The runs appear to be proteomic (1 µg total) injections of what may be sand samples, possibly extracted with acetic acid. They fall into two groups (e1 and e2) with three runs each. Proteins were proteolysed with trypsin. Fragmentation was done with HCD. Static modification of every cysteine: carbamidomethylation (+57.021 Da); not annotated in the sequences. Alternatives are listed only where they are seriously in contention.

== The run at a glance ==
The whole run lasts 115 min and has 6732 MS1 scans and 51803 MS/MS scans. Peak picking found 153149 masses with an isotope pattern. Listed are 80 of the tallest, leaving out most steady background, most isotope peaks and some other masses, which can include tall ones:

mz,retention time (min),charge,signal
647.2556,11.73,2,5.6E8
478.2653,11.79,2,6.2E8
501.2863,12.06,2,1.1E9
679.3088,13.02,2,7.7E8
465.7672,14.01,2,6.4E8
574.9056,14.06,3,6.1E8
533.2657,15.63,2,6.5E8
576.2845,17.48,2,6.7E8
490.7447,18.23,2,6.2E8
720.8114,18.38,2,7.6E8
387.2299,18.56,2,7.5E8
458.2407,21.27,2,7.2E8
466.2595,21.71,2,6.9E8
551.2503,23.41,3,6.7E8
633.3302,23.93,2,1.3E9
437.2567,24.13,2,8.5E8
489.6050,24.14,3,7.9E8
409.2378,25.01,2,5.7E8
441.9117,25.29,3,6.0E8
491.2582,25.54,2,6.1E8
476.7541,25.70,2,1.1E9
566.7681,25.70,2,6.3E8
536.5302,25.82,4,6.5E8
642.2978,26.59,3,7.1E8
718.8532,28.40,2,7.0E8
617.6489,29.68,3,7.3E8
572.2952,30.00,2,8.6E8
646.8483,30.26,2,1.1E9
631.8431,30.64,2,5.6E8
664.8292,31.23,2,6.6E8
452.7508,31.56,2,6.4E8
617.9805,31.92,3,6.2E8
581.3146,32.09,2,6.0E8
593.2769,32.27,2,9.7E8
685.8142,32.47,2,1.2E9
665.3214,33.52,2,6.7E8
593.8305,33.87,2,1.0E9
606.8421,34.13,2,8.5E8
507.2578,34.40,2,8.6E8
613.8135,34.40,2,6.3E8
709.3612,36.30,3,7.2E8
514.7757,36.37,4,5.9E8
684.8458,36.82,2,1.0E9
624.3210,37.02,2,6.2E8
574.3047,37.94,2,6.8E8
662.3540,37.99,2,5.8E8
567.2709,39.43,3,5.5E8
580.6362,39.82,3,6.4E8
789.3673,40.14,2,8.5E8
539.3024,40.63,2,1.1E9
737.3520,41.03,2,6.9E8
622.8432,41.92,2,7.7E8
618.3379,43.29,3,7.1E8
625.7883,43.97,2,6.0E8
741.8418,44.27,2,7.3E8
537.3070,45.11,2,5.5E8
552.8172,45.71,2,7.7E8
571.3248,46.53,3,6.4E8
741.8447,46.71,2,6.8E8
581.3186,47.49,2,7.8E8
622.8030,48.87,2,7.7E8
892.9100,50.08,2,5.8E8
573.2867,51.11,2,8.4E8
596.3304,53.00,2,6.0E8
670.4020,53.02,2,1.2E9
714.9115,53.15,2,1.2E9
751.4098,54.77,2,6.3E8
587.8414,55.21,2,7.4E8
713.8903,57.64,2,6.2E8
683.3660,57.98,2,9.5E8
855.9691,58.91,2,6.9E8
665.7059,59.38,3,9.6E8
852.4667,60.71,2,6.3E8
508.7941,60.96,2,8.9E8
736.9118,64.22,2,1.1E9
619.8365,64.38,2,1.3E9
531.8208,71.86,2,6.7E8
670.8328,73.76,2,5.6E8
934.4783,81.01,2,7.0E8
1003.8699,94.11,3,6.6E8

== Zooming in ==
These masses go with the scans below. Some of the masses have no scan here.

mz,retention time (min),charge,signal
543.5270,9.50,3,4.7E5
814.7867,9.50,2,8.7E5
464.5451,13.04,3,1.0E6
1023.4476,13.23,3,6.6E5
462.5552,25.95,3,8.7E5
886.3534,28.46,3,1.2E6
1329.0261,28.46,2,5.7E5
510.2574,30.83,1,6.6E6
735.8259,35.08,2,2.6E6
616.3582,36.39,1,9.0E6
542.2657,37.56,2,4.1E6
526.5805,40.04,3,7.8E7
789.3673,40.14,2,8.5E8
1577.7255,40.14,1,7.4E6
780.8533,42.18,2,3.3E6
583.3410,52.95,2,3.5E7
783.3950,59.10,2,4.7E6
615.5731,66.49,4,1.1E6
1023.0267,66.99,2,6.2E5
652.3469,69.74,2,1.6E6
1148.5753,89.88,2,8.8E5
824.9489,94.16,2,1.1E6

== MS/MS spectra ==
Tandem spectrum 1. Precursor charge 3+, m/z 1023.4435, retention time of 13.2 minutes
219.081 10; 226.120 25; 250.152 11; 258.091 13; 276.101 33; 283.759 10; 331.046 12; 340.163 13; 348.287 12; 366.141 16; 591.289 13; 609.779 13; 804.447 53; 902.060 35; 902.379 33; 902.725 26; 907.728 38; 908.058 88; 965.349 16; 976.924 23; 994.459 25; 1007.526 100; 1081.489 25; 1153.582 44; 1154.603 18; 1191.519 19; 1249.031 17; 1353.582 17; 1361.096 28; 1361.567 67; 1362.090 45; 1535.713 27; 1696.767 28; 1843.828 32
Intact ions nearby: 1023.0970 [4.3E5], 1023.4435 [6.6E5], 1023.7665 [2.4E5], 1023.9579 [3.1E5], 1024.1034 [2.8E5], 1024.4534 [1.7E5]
Assigned peaks:
  994.459 y10
  1081.489 y11 +S
  609.779 y12++ +H
  1191.519 y24++
  1249.031 y25++ +N(+0.98)
  1361.567 y27++ +PQ
  219.081 b2 +MS
  276.101 b3 +G
  258.091 b3-H2O
  226.120 GAP internal
Putative peptide: MSGAPQN(+0.98)GNMQAESSSNASHSGSTSSQSGQR, 0.50; else MSGAPQNGNMQAESSSNASHSGSTSSQSGQR via the M+1 peak, 0.25; else MSGAPQNGNMQAESSSN(+0.98)ASHSGSTSSQSGQR, 0.10; else other, 0.15
The extra dalton could be deamidation or an isotope peak.

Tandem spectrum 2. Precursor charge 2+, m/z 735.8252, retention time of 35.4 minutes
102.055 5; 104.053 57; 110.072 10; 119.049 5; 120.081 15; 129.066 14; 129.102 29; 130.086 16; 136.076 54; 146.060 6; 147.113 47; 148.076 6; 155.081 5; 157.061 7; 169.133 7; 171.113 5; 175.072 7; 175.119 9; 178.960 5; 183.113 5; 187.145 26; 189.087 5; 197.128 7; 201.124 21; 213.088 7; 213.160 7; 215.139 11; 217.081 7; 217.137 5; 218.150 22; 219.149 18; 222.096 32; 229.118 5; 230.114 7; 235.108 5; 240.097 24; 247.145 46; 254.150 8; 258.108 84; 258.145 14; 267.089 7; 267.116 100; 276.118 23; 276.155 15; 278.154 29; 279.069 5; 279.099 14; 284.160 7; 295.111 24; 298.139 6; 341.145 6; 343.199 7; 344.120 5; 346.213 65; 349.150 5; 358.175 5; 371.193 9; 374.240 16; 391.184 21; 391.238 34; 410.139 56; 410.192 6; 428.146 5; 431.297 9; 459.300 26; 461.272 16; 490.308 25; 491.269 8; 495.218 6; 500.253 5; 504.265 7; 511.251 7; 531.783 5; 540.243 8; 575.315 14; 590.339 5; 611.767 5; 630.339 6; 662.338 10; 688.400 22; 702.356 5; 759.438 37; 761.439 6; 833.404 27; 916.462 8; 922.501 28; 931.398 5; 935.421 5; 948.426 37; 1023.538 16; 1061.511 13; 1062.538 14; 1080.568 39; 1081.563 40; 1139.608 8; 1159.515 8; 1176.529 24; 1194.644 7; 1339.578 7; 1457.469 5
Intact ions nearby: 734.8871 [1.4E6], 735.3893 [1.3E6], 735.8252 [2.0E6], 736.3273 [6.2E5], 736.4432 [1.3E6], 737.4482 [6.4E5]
Assigned peaks:
  147.113 y1 +K
  276.155 y2 +E
  391.184 y3 +D
  504.265 y4 +I
  662.338 y6 +GT
  833.404 y8 +GN
  948.426 y9 +D
  1061.511 y10 +I
  1176.529 y11 +D
  295.111 b2 +MY
  410.139 b3 +D
  129.102 y1-H2O
  130.086 y1-NH3
  258.145 y2-H2O
  931.398 y9-NH3
  1159.515 y11-NH3
  267.116 a2
  344.120 DGNG internal
  102.055 E immonium
  104.053 M immonium
  136.076 Y immonium
Putative peptide: MYDIDGNGTIDEK, 0.99
Probably co-isolated: SSTLGTYALNSGVAK, 2+, precursor 734.89. Ions: b2 175.072, y2 218.150, b3 276.118, y4 374.240, y5 461.272, y6 575.315, y7 688.400, y8 759.438, y9 922.501, y11 1080.568

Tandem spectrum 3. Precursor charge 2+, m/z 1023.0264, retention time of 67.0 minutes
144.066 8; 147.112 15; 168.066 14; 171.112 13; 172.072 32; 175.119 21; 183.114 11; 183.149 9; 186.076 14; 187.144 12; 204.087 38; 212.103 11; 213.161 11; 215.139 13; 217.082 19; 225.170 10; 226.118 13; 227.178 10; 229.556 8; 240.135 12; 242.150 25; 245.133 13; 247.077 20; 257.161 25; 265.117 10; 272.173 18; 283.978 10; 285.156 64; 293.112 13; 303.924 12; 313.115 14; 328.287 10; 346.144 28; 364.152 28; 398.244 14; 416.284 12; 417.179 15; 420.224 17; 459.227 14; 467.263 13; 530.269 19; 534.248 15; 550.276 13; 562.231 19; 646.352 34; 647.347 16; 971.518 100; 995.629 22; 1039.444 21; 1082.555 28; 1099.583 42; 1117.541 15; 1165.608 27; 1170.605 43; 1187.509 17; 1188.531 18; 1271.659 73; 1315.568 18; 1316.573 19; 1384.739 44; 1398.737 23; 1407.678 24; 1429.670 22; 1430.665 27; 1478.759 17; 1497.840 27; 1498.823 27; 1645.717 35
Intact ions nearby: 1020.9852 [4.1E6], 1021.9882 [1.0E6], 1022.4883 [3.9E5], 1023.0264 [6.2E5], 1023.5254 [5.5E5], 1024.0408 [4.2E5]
Assigned peaks:
  175.119 y1 +R
  646.352 y6
  971.518 y9 +PID
  1099.583 y10 +Q
  1170.605 y11 +A
  1271.659 y12 +T
  1384.739 y13 +L
  1497.840 y14 +L
  171.112 b2 +VA
  417.179 b4 +MD
  1082.555 y10-NH3
Putative peptide: VAMDMLLTAQPIDSEAALR, 0.99

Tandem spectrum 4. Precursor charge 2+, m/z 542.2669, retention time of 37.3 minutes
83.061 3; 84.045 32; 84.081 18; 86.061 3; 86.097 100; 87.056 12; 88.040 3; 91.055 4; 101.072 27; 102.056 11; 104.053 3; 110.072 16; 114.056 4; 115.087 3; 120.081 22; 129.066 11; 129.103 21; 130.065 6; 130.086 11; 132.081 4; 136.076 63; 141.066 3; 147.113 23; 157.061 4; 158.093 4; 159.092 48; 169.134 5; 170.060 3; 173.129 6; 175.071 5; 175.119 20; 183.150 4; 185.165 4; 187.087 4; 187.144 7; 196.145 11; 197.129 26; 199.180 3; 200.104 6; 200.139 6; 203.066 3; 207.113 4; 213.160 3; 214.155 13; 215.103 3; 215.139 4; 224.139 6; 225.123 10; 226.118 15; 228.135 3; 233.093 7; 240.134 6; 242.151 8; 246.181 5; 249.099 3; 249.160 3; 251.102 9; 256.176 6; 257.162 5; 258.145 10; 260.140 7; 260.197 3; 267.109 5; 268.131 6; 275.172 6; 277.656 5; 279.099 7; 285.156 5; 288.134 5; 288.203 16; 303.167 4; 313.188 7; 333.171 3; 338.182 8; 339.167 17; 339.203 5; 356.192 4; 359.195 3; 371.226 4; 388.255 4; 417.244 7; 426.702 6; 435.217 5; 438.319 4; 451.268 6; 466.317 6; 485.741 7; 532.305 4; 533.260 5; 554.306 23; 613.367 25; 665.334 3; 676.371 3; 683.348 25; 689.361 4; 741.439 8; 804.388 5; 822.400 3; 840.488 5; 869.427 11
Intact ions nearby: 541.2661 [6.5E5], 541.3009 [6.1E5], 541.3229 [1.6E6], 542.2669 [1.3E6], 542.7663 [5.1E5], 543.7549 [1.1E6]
Assigned peaks:
  175.119 y1 +R
  288.203 y2 +L
  417.244 y3 +E
  554.306 y4 +H
  277.656 y4++
  683.348 y5 +E
  869.427 y6 +W
  435.217 y6++
  485.741 y7++ +T
  114.056 b1 +(+42.01)-A
  215.103 b2 +T
  158.093 y1-NH3
  665.334 y5-H2O
  333.171 y5-H2O++
  426.702 y6-NH3++
  86.061 a1
  533.260 precursor-H2O++
  84.045 E-H2O immonium
  86.097 L/I immonium
  102.056 E immonium
  110.072 H immonium
  159.092 W immonium
Putative peptide: (+42.01)-ATWEHELR, 0.99

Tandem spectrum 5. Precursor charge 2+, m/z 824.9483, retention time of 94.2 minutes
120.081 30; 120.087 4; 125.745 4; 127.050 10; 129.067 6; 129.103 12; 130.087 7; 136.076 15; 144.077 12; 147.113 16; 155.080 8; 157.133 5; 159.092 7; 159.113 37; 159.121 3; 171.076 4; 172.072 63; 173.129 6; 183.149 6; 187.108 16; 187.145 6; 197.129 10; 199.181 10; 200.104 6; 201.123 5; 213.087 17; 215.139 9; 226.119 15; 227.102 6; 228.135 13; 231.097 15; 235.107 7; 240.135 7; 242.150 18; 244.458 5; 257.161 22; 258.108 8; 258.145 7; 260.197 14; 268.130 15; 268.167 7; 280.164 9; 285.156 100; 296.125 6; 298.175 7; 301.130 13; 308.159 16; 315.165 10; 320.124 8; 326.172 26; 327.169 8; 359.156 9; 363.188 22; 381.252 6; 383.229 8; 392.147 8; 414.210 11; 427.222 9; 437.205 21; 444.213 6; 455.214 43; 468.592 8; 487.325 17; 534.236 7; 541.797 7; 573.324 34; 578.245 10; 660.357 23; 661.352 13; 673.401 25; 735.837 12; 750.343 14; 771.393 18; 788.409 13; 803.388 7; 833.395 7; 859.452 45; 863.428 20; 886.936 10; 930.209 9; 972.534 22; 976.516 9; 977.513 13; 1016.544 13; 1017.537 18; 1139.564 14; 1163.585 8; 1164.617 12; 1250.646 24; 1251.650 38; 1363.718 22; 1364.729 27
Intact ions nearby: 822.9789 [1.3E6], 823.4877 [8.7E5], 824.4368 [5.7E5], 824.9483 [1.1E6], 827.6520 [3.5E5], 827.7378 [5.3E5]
Assigned peaks:
  147.113 y1 +K
  260.197 y2 +L
  487.325 y4 +NL
  673.401 y5 +W
  1016.544 y8 +DEV
  1250.646 y10 +SF
  1363.718 y11 +L
  172.072 b2 +NG
  285.156 b3 +L
  129.103 y1-H2O
  130.087 y1-NH3
  268.130 b3-NH3
  144.077 a2
  257.161 a3
  392.147 FDE internal
  414.210 WNL internal
  120.081 F immonium
  159.092 W immonium
  1251.650 y10 iso1
  1364.729 y11 iso1
Putative peptide: NGLLSFDEVWNLLK via the M+1 peak, 0.99

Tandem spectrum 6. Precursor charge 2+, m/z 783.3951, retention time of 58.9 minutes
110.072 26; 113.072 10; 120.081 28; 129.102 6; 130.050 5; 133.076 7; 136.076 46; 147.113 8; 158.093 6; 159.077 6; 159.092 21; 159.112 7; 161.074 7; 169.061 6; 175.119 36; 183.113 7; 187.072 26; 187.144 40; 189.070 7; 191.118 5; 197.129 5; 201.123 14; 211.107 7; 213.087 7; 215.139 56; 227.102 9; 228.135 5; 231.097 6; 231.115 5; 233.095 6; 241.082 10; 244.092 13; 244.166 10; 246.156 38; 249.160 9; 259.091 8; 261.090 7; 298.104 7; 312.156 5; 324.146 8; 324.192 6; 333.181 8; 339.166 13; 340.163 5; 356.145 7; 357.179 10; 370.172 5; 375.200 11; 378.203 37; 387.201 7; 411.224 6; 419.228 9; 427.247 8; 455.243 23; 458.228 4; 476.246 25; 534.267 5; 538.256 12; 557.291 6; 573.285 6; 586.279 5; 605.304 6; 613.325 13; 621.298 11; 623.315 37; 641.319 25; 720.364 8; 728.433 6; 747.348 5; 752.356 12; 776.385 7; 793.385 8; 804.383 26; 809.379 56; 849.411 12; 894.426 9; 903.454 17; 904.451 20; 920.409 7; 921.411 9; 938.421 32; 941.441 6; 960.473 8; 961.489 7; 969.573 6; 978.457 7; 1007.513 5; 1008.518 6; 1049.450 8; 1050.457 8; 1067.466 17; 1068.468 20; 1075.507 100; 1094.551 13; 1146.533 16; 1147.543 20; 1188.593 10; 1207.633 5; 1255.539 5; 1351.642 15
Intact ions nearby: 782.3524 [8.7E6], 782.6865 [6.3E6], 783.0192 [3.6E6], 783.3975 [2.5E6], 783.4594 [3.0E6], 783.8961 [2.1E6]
Assigned peaks:
  175.119 y1 +R
  387.201 y3 +PD
  534.267 y4 +F
  621.298 y5 +S
  720.364 y6 +V
  849.411 y7 +E
  978.457 y8 +E
  1075.507 y9 +P
  538.256 y9++
  1188.593 y10 +L
  1351.642 y11 +Y
  215.139 b2 +TL
  378.203 b3 +Y
  158.093 y1-NH3
  370.172 y3-NH3
  197.129 b2-H2O
  187.144 a2
  356.145 PEE internal
  120.081 F immonium
  136.076 Y immonium
Putative peptide: TLYLPEEVSFPDR, 0.99
Probably co-isolated: AFVHWYVGEGMEEGEFTEAR, 3+, precursor 782.02. Ions: y2 246.156, y3 375.200, b4 455.243, y4 476.246, y5 623.315, b5 641.319, y6 752.356, b6 804.383, y7 809.379, b7 903.454, y8 938.421, b8 960.473, y9 1067.466, b10 1146.533

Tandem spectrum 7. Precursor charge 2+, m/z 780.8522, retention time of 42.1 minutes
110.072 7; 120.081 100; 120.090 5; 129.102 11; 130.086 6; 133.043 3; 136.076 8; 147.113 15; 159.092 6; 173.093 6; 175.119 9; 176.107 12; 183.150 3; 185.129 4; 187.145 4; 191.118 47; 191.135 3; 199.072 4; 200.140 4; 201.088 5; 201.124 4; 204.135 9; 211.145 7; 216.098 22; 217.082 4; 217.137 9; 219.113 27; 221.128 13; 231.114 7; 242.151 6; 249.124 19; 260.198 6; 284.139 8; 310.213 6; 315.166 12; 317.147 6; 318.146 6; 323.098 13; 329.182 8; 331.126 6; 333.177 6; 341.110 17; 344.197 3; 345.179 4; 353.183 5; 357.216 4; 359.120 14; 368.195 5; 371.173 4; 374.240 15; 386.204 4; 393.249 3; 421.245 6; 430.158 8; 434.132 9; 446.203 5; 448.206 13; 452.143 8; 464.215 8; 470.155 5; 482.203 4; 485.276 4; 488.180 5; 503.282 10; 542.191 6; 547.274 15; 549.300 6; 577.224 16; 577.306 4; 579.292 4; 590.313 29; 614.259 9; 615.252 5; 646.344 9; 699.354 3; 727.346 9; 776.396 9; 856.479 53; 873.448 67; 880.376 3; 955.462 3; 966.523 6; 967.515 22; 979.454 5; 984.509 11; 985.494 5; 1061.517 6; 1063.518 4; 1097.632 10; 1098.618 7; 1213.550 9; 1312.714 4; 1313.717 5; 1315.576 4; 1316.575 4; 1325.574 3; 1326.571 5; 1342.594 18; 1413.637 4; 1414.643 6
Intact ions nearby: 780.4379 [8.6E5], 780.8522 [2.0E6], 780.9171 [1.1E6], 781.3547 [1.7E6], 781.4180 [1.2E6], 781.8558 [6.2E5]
Assigned peaks:
  147.113 y1 +K
  260.198 y2 +I
  374.240 y3 +N
  503.282 y4 +E
  590.313 y5 +S
  776.396 y6 +W
  873.448 y7 +P
  1213.550 y10 +NDQ(-17.03)
  1342.594 y11 +E
  1413.637 y12 +A
  219.113 b2 +FA
  577.224 b5 +END
  129.102 y1-H2O
  130.086 y1-NH3
  357.216 y3-NH3
  485.276 y4-H2O
  1325.574 y11-NH3
  191.118 a2
  331.126 SEN internal
  341.110 NDQ(-17.03) internal
  359.120 END internal
  371.173 PWS internal
  430.158 AEND internal
  470.155 ENDQ(-17.03) internal
  482.203 Q(-17.03)PWS internal
  614.259 PWSEN internal
  727.346 PWSENI internal
  120.081 F immonium
  159.092 W immonium
  1326.571 y11-NH3 iso1
  1414.643 y12 iso1
Putative peptide: FAENDQ(-17.03)PWSENIK, 0.40; else FAEN(-17.03)DQPWSENIK, 0.30; else other, 0.30
The site of the modification is ambiguous.

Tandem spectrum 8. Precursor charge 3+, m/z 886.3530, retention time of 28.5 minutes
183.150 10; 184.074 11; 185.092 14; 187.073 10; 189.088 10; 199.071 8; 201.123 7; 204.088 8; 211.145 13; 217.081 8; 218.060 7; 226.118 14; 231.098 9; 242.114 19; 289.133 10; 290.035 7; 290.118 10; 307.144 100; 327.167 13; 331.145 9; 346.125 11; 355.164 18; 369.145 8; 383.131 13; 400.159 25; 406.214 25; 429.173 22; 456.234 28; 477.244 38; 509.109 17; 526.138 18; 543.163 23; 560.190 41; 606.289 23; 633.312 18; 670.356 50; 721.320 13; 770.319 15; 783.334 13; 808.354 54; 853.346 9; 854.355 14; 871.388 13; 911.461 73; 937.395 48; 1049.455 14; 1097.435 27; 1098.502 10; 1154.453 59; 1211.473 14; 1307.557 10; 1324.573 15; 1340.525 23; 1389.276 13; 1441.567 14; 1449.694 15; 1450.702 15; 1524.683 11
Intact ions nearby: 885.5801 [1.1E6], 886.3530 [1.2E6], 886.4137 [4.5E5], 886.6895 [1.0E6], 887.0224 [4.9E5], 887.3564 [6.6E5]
Assigned peaks:
  307.144 y2 +CK
  406.214 y3 +V
  477.244 y4 +A
  606.289 y5 +E
  721.320 y6 +D
  808.354 y7 +S
  937.395 y8 +E
  1097.435 y9 +C
  1154.453 y10 +G
  1340.525 y12 +GE
  1441.567 y13 +T
  400.159 b4
  560.190 b5 +C
  770.319 b7 +PL
  871.388 b8 +T
  289.133 y2-H2O
  290.118 y2-NH3
  383.131 b4-NH3
  543.163 b5-NH3
  853.346 b8-H2O
  854.355 b8-NH3
  183.150 PL-CO internal
  187.073 GE internal
  189.088 TS internal
  199.071 SE-H2O internal
  211.145 PL internal
  217.081 SE internal
  218.060 GC internal
  231.098 ET internal
  331.145 AVC internal
  346.125 SEE internal
Putative peptide: GNNNCPLTSEETGEGCESDEAVCK, 0.99

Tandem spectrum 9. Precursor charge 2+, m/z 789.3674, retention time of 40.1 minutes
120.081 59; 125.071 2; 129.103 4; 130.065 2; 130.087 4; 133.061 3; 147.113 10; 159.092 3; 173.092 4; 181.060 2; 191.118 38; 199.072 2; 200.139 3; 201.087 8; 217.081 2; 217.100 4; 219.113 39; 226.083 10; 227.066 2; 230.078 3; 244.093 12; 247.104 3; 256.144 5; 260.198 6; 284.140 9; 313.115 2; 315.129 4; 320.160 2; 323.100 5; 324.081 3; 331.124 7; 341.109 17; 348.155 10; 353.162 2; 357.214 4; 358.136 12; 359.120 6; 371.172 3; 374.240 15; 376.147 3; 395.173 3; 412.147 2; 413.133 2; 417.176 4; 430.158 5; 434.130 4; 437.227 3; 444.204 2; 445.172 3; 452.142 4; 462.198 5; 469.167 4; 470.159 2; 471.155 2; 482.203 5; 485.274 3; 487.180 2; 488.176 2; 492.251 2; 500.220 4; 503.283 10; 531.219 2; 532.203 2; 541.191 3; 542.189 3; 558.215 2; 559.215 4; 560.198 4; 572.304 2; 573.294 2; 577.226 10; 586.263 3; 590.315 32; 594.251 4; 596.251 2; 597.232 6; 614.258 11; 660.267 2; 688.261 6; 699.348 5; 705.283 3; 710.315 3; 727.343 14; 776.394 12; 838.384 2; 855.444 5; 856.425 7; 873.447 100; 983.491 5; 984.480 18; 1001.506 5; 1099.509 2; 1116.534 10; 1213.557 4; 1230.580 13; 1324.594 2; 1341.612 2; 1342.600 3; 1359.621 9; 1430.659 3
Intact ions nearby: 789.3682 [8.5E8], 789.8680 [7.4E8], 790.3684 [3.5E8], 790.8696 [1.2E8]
Assigned peaks:
  147.113 y1 +K
  260.198 y2 +I
  374.240 y3 +N
  503.283 y4 +E
  590.315 y5 +S
  776.394 y6 +W
  873.447 y7 +P
  437.227 y7++
  1001.506 y8 +Q
  1116.534 y9 +D
  1230.580 y10 +N
  1359.621 y11 +E
  1430.659 y12 +A
  219.113 b2 +FA
  348.155 b3 +E
  462.198 b4 +N
  577.226 b5 +D
  705.283 b6 +Q
  129.103 y1-H2O
  130.087 y1-NH3
  357.214 y3-NH3
  485.274 y4-H2O
  572.304 y5-H2O
  573.294 y5-NH3
  855.444 y7-H2O
  856.425 y7-NH3
  983.491 y8-H2O
  984.480 y8-NH3
  492.251 y8-H2O++
  1099.509 y9-NH3
  1213.557 y10-NH3
  1341.612 y11-H2O
  1342.600 y11-NH3
  445.172 b4-NH3
  559.215 b5-H2O
  560.198 b5-NH3
  688.261 b6-NH3
  191.118 a2
  320.160 a3
  173.092 AE-CO internal
  199.072 SE-H2O internal
  201.087 AE internal
  217.081 SE internal
  226.083 EN-H2O internal
  230.078 ND internal
  244.093 EN internal
  256.144 PW-CO internal
  284.140 PW internal
  313.115 SEN-H2O internal
  315.129 AEN internal
  331.124 SEN internal
  341.109 END-H2O internal
  353.162 PWS-H2O internal
  358.136 NDQ internal
  359.120 END internal
  371.172 PWS internal
  430.158 AEND internal
  487.180 ENDQ internal
  614.258 PWSEN internal
  727.343 PWSENI internal
  120.081 F immonium
  159.092 W immonium
Putative peptide: FAENDQPWSENIK, 0.99

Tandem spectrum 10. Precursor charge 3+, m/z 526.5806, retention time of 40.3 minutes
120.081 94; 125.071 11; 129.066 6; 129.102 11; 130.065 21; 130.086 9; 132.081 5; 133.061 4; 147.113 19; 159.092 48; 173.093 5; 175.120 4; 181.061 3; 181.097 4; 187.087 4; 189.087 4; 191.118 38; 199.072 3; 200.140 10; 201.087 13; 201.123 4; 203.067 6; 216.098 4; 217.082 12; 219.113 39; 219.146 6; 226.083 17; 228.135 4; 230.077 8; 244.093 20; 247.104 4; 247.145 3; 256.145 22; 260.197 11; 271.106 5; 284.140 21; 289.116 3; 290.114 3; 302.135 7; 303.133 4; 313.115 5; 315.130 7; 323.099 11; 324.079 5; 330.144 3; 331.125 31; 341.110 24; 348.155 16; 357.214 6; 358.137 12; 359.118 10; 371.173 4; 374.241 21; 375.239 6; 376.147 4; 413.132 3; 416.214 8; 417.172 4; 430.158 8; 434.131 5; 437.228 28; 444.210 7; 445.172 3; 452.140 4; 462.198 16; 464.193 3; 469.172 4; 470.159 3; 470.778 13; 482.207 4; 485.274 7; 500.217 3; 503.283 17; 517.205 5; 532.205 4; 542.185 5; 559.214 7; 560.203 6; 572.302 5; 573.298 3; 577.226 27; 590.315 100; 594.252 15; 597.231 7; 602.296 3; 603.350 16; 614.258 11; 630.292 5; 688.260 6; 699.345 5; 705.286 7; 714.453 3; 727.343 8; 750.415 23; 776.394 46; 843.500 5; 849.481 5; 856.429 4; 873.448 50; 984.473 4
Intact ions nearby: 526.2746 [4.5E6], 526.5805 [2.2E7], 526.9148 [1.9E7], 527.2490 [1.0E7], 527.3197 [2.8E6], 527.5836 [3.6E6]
The same neutral mass as scan 9, at another charge and at about the same time. The peaks in common include that scan's y1, y2, y3, y4, y5, y6, y7 and y7++.
Assigned peaks:
  147.113 y1 +K
  260.197 y2 +I
  374.241 y3 +N
  503.283 y4 +E
  590.315 y5 +S
  776.394 y6 +W
  873.448 y7 +P
  437.228 y7++
  219.113 b2 +FA
  348.155 b3 +E
  462.198 b4 +N
  577.226 b5 +D
  705.286 b6 +Q
  129.102 y1-H2O
  130.086 y1-NH3
  357.214 y3-NH3
  485.274 y4-H2O
  572.302 y5-H2O
  856.429 y7-NH3
  984.473 y8-NH3
  330.144 b3-H2O
  445.172 b4-NH3
  559.214 b5-H2O
  560.203 b5-NH3
  688.260 b6-NH3
  191.118 a2
  173.093 AE-CO internal
  189.087 SE-CO internal
  199.072 SE-H2O internal
  200.140 NI-CO internal
  201.087 AE internal
  216.098 EN-CO internal
  217.082 SE internal
  226.083 EN-H2O internal
  228.135 NI internal
  230.077 ND internal
  244.093 EN internal
  256.145 PW-CO internal
  284.140 PW internal
  313.115 SEN-H2O internal
  315.130 AEN internal
  331.125 SEN internal
  341.110 END-H2O internal
  358.137 NDQ internal
  359.118 END internal
  371.173 PWS internal
  430.158 AEND internal
  444.210 SENI internal
  500.217 PWSE internal
  517.205 WSEN internal
  614.258 PWSEN internal
  727.343 PWSENI internal
  120.081 F immonium
  159.092 W immonium
Putative peptide: FAENDQPWSENIK, 0.99

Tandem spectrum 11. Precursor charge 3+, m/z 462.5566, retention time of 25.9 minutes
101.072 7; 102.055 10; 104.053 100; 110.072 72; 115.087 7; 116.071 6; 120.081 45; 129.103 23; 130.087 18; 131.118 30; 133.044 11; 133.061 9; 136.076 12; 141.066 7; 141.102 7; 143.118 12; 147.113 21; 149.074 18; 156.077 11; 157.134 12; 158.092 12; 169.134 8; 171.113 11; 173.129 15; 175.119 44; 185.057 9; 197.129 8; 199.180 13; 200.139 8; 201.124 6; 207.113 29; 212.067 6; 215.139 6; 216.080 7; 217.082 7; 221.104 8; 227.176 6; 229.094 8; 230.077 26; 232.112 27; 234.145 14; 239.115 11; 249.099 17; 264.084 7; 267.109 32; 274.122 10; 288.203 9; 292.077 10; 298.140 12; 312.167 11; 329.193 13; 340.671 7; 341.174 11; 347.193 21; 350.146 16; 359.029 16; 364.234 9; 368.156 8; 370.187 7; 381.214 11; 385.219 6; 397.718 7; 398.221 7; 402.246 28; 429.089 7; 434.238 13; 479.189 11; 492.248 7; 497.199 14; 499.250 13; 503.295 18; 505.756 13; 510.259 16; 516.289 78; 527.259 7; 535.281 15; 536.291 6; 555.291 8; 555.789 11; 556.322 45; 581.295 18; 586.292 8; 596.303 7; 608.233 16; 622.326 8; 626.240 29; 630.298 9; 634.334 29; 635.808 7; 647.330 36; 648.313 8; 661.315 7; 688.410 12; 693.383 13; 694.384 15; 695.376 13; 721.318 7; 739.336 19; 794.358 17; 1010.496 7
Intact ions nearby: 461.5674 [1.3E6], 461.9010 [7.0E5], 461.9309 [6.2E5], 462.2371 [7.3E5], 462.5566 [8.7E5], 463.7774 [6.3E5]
Assigned peaks:
  175.119 y1 +R
  288.203 y2 +I
  402.246 y3 +N
  516.289 y4 +N
  647.330 y5 +M
  267.109 b2 +EH
  368.156 b3 +T
  497.199 b4 +E
  626.240 b5 +E
  158.092 y1-NH3
  385.219 y3-NH3
  630.298 y5-NH3
  350.146 b3-H2O
  479.189 b4-H2O
  608.233 b5-H2O
  721.318 b6-H2O
  102.055 a1
  239.115 a2
  104.053 M immonium
  110.072 H immonium
Putative peptide: EHTEELMNNIR, 0.99

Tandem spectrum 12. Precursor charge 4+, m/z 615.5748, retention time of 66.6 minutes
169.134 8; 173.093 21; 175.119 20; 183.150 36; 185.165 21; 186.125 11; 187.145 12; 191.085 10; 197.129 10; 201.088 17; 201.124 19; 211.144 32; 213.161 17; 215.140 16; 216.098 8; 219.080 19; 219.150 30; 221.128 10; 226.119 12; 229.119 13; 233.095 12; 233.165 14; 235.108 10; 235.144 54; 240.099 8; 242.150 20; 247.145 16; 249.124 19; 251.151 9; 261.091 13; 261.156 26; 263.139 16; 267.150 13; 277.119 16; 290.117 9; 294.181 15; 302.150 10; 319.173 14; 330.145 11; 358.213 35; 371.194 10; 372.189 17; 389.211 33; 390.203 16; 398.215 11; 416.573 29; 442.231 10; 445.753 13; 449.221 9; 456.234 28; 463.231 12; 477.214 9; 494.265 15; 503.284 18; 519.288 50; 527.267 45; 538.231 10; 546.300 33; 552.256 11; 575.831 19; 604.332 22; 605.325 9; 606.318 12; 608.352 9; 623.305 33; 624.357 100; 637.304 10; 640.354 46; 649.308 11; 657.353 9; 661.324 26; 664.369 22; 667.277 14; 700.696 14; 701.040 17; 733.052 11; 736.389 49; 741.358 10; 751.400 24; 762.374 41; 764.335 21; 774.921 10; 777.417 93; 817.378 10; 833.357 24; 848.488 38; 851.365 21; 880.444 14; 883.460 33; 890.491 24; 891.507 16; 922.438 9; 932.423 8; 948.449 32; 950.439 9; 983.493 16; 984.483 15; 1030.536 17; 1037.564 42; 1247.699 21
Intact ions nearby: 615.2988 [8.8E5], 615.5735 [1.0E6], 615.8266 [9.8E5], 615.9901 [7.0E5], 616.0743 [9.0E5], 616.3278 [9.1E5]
Assigned peaks:
  175.119 y1 +R
  319.173 y3 +GS
  456.234 y4 +H
  527.267 y5 +A
  640.354 y6 +L
  777.417 y7 +H
  389.211 y7++
  890.491 y8 +I
  445.753 y8++
  1037.564 y9 +F
  519.288 y9++
  575.831 y10++ +I
  1247.699 y11 +P
  624.357 y11++
  416.573 y11+++
  774.921 y14++ +DSV
  700.696 y19+++
  733.052 y20+++ +P
  263.139 b2 +VY
  302.150 y3-NH3
  235.144 a2
  358.213 PIF internal
  463.231 PPPNG internal
  552.256 PPNGW internal
  649.308 PPPNGW internal
Putative peptide: VYPPPNGWDSVPIFIHLAHGSR, 0.99

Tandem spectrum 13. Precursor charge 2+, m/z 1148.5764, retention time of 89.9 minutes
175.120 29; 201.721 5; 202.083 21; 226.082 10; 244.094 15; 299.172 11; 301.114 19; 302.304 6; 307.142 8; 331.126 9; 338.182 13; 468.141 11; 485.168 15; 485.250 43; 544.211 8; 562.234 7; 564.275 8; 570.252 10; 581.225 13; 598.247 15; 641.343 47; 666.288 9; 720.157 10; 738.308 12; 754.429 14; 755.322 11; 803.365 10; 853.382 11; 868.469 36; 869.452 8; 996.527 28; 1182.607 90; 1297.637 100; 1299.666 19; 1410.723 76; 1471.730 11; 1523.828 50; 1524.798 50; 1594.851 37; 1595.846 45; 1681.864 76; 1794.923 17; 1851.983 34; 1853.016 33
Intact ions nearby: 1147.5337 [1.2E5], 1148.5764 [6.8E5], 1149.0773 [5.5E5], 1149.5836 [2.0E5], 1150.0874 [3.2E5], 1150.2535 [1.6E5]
Assigned peaks:
  175.120 y1 +R
  338.182 y2 +Y
  485.250 y3 +F
  641.343 y5 +GV
  754.429 y6 +L
  868.469 y7 +N
  996.527 y8 +Q
  1182.607 y9 +W
  1297.637 y10 +D
  1410.723 y11 +L
  1594.851 y13 +AL
  1681.864 y14 +S
  1851.983 y16 +GL
  202.083 b2 +NS
  485.168 b5-NH3
  598.247 b6-NH3
  226.082 NE-H2O internal
  244.094 NE internal
  301.114 NEG internal
  331.126 SNE internal
  1595.846 y13 iso1
Putative peptide: NSNEGLSALLDWQNLGVFYR, 0.99

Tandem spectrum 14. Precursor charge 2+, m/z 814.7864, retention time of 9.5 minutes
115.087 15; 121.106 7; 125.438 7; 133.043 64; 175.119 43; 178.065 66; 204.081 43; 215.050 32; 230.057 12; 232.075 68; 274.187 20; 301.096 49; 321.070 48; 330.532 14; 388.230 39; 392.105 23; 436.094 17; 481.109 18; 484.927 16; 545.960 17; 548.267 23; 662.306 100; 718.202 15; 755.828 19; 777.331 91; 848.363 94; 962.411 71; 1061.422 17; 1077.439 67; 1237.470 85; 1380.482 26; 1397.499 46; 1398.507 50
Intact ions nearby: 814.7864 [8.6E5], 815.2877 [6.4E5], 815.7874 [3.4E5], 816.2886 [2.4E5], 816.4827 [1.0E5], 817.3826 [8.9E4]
Assigned peaks:
  175.119 y1 +R
  274.187 y2 +V
  388.230 y3 +N
  548.267 y4 +C
  662.306 y5 +N
  777.331 y6 +D
  848.363 y7 +A
  962.411 y8 +N
  1077.439 y9 +D
  1237.470 y10 +C
  1397.499 y11 +C
  232.075 b2 +AC
  392.105 b3 +C
  1380.482 y11-NH3
  204.081 a2
  321.070 CC internal
  436.094 CCD internal
  133.043 C(cam) immonium
  1398.507 y11 iso1
Putative peptide: ACCCDNADNCNVR, 0.99

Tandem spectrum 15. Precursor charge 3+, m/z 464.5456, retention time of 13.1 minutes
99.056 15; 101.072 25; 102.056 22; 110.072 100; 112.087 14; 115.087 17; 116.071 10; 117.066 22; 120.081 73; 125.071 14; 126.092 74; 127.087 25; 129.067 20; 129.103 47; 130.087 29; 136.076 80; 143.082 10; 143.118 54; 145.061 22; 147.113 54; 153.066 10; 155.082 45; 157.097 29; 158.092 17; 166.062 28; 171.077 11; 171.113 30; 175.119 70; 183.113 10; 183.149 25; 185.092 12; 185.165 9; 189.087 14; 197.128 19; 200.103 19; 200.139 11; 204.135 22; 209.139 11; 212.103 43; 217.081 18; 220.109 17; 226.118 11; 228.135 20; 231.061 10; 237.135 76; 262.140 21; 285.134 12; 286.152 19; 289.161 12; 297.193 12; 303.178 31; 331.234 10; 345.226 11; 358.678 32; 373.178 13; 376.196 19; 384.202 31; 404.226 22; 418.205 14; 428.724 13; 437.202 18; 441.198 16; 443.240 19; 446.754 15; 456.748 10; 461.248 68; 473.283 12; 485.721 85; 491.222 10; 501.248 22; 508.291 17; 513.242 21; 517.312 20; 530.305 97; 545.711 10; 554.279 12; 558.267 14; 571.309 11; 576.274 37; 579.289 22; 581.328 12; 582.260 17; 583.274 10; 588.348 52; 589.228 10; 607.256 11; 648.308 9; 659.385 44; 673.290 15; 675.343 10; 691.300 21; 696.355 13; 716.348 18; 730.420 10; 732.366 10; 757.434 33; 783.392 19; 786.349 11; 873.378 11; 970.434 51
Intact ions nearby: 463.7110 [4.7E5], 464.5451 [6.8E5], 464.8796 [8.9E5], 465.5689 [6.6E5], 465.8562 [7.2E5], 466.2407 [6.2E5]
Assigned peaks:
  175.119 y1 +R
  303.178 y2 +Q
  404.226 y3 +T
  461.248 y4 +G
  576.274 y5 +D
  691.300 y6 +D
  237.135 b2 +VH
  384.202 b3 +F
  513.242 b4 +E
  158.092 y1-NH3
  286.152 y2-NH3
  443.240 y4-H2O
  558.267 y5-H2O
  673.290 y6-H2O
  209.139 a2
  101.072 Q immonium
  102.056 E immonium
  110.072 H immonium
  112.087 R-NH3 immonium
  120.081 F immonium
Putative peptide: VHFESTDDGTQR, 0.99

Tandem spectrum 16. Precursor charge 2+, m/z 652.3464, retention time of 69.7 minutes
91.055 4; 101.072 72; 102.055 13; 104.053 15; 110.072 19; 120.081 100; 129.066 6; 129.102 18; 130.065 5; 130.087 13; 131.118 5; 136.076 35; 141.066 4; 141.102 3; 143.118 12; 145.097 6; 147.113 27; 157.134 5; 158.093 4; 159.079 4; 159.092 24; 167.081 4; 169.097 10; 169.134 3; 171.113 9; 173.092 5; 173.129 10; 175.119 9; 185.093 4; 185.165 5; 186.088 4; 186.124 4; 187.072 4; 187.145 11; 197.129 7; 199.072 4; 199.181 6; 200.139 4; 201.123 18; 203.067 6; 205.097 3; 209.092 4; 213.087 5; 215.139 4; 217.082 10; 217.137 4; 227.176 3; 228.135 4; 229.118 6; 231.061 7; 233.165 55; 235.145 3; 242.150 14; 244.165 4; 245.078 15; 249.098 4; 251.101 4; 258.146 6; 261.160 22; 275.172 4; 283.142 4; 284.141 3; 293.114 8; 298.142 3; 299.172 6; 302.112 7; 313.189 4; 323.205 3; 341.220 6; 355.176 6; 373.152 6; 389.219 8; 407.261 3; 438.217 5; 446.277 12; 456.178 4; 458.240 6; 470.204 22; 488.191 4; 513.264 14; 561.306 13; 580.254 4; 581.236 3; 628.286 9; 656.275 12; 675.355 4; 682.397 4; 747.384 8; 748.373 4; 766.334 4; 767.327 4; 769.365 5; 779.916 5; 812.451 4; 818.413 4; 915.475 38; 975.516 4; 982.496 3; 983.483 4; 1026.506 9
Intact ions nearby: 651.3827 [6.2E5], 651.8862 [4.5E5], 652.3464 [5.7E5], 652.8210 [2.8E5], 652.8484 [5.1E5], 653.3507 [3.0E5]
Assigned peaks:
  147.113 y1 +K
  446.277 y3 +WI
  561.306 y4 +D
  747.384 y5 +W
  818.413 y6 +A
  915.475 y7 +P
  458.240 y7++
  261.160 b2 +FL
  389.219 b3 +Q
  129.102 y1-H2O
  130.087 y1-NH3
  1026.506 y8-NH3
  513.264 y8-H2O++
  233.165 a2
  355.176 PAW internal
  373.152 AWD internal
  470.204 PAWD internal
  488.191 WDW internal
  769.365 PAWDWI internal
  101.072 Q immonium
  120.081 F immonium
  159.092 W immonium
Putative peptide: FLQPAWDWIK, 0.99

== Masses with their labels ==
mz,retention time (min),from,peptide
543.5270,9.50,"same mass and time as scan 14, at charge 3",ACCCDNADNCNVR
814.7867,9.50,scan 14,ACCCDNADNCNVR
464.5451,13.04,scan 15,VHFESTDDGTQR
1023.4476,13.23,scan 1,MSGAPQN(+0.98)GNMQAESSSNASHSGSTSSQSGQR (uncertain)
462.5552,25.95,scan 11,EHTEELMNNIR
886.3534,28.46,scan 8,GNNNCPLTSEETGEGCESDEAVCK
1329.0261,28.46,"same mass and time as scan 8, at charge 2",GNNNCPLTSEETGEGCESDEAVCK
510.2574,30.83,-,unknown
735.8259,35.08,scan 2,MYDIDGNGTIDEK
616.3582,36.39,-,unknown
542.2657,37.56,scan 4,(+42.01)-ATWEHELR
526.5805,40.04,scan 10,FAENDQPWSENIK
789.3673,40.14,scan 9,FAENDQPWSENIK
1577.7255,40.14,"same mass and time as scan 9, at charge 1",FAENDQPWSENIK
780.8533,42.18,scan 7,FAENDQ(-17.03)PWSENIK (only a guess)
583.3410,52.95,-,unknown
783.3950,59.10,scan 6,TLYLPEEVSFPDR
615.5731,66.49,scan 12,VYPPPNGWDSVPIFIHLAHGSR
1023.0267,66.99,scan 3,VAMDMLLTAQPIDSEAALR
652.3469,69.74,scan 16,FLQPAWDWIK
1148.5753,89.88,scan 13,NSNEGLSALLDWQNLGVFYR
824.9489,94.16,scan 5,NGLLSFDEVWNLLK via the M+1 peak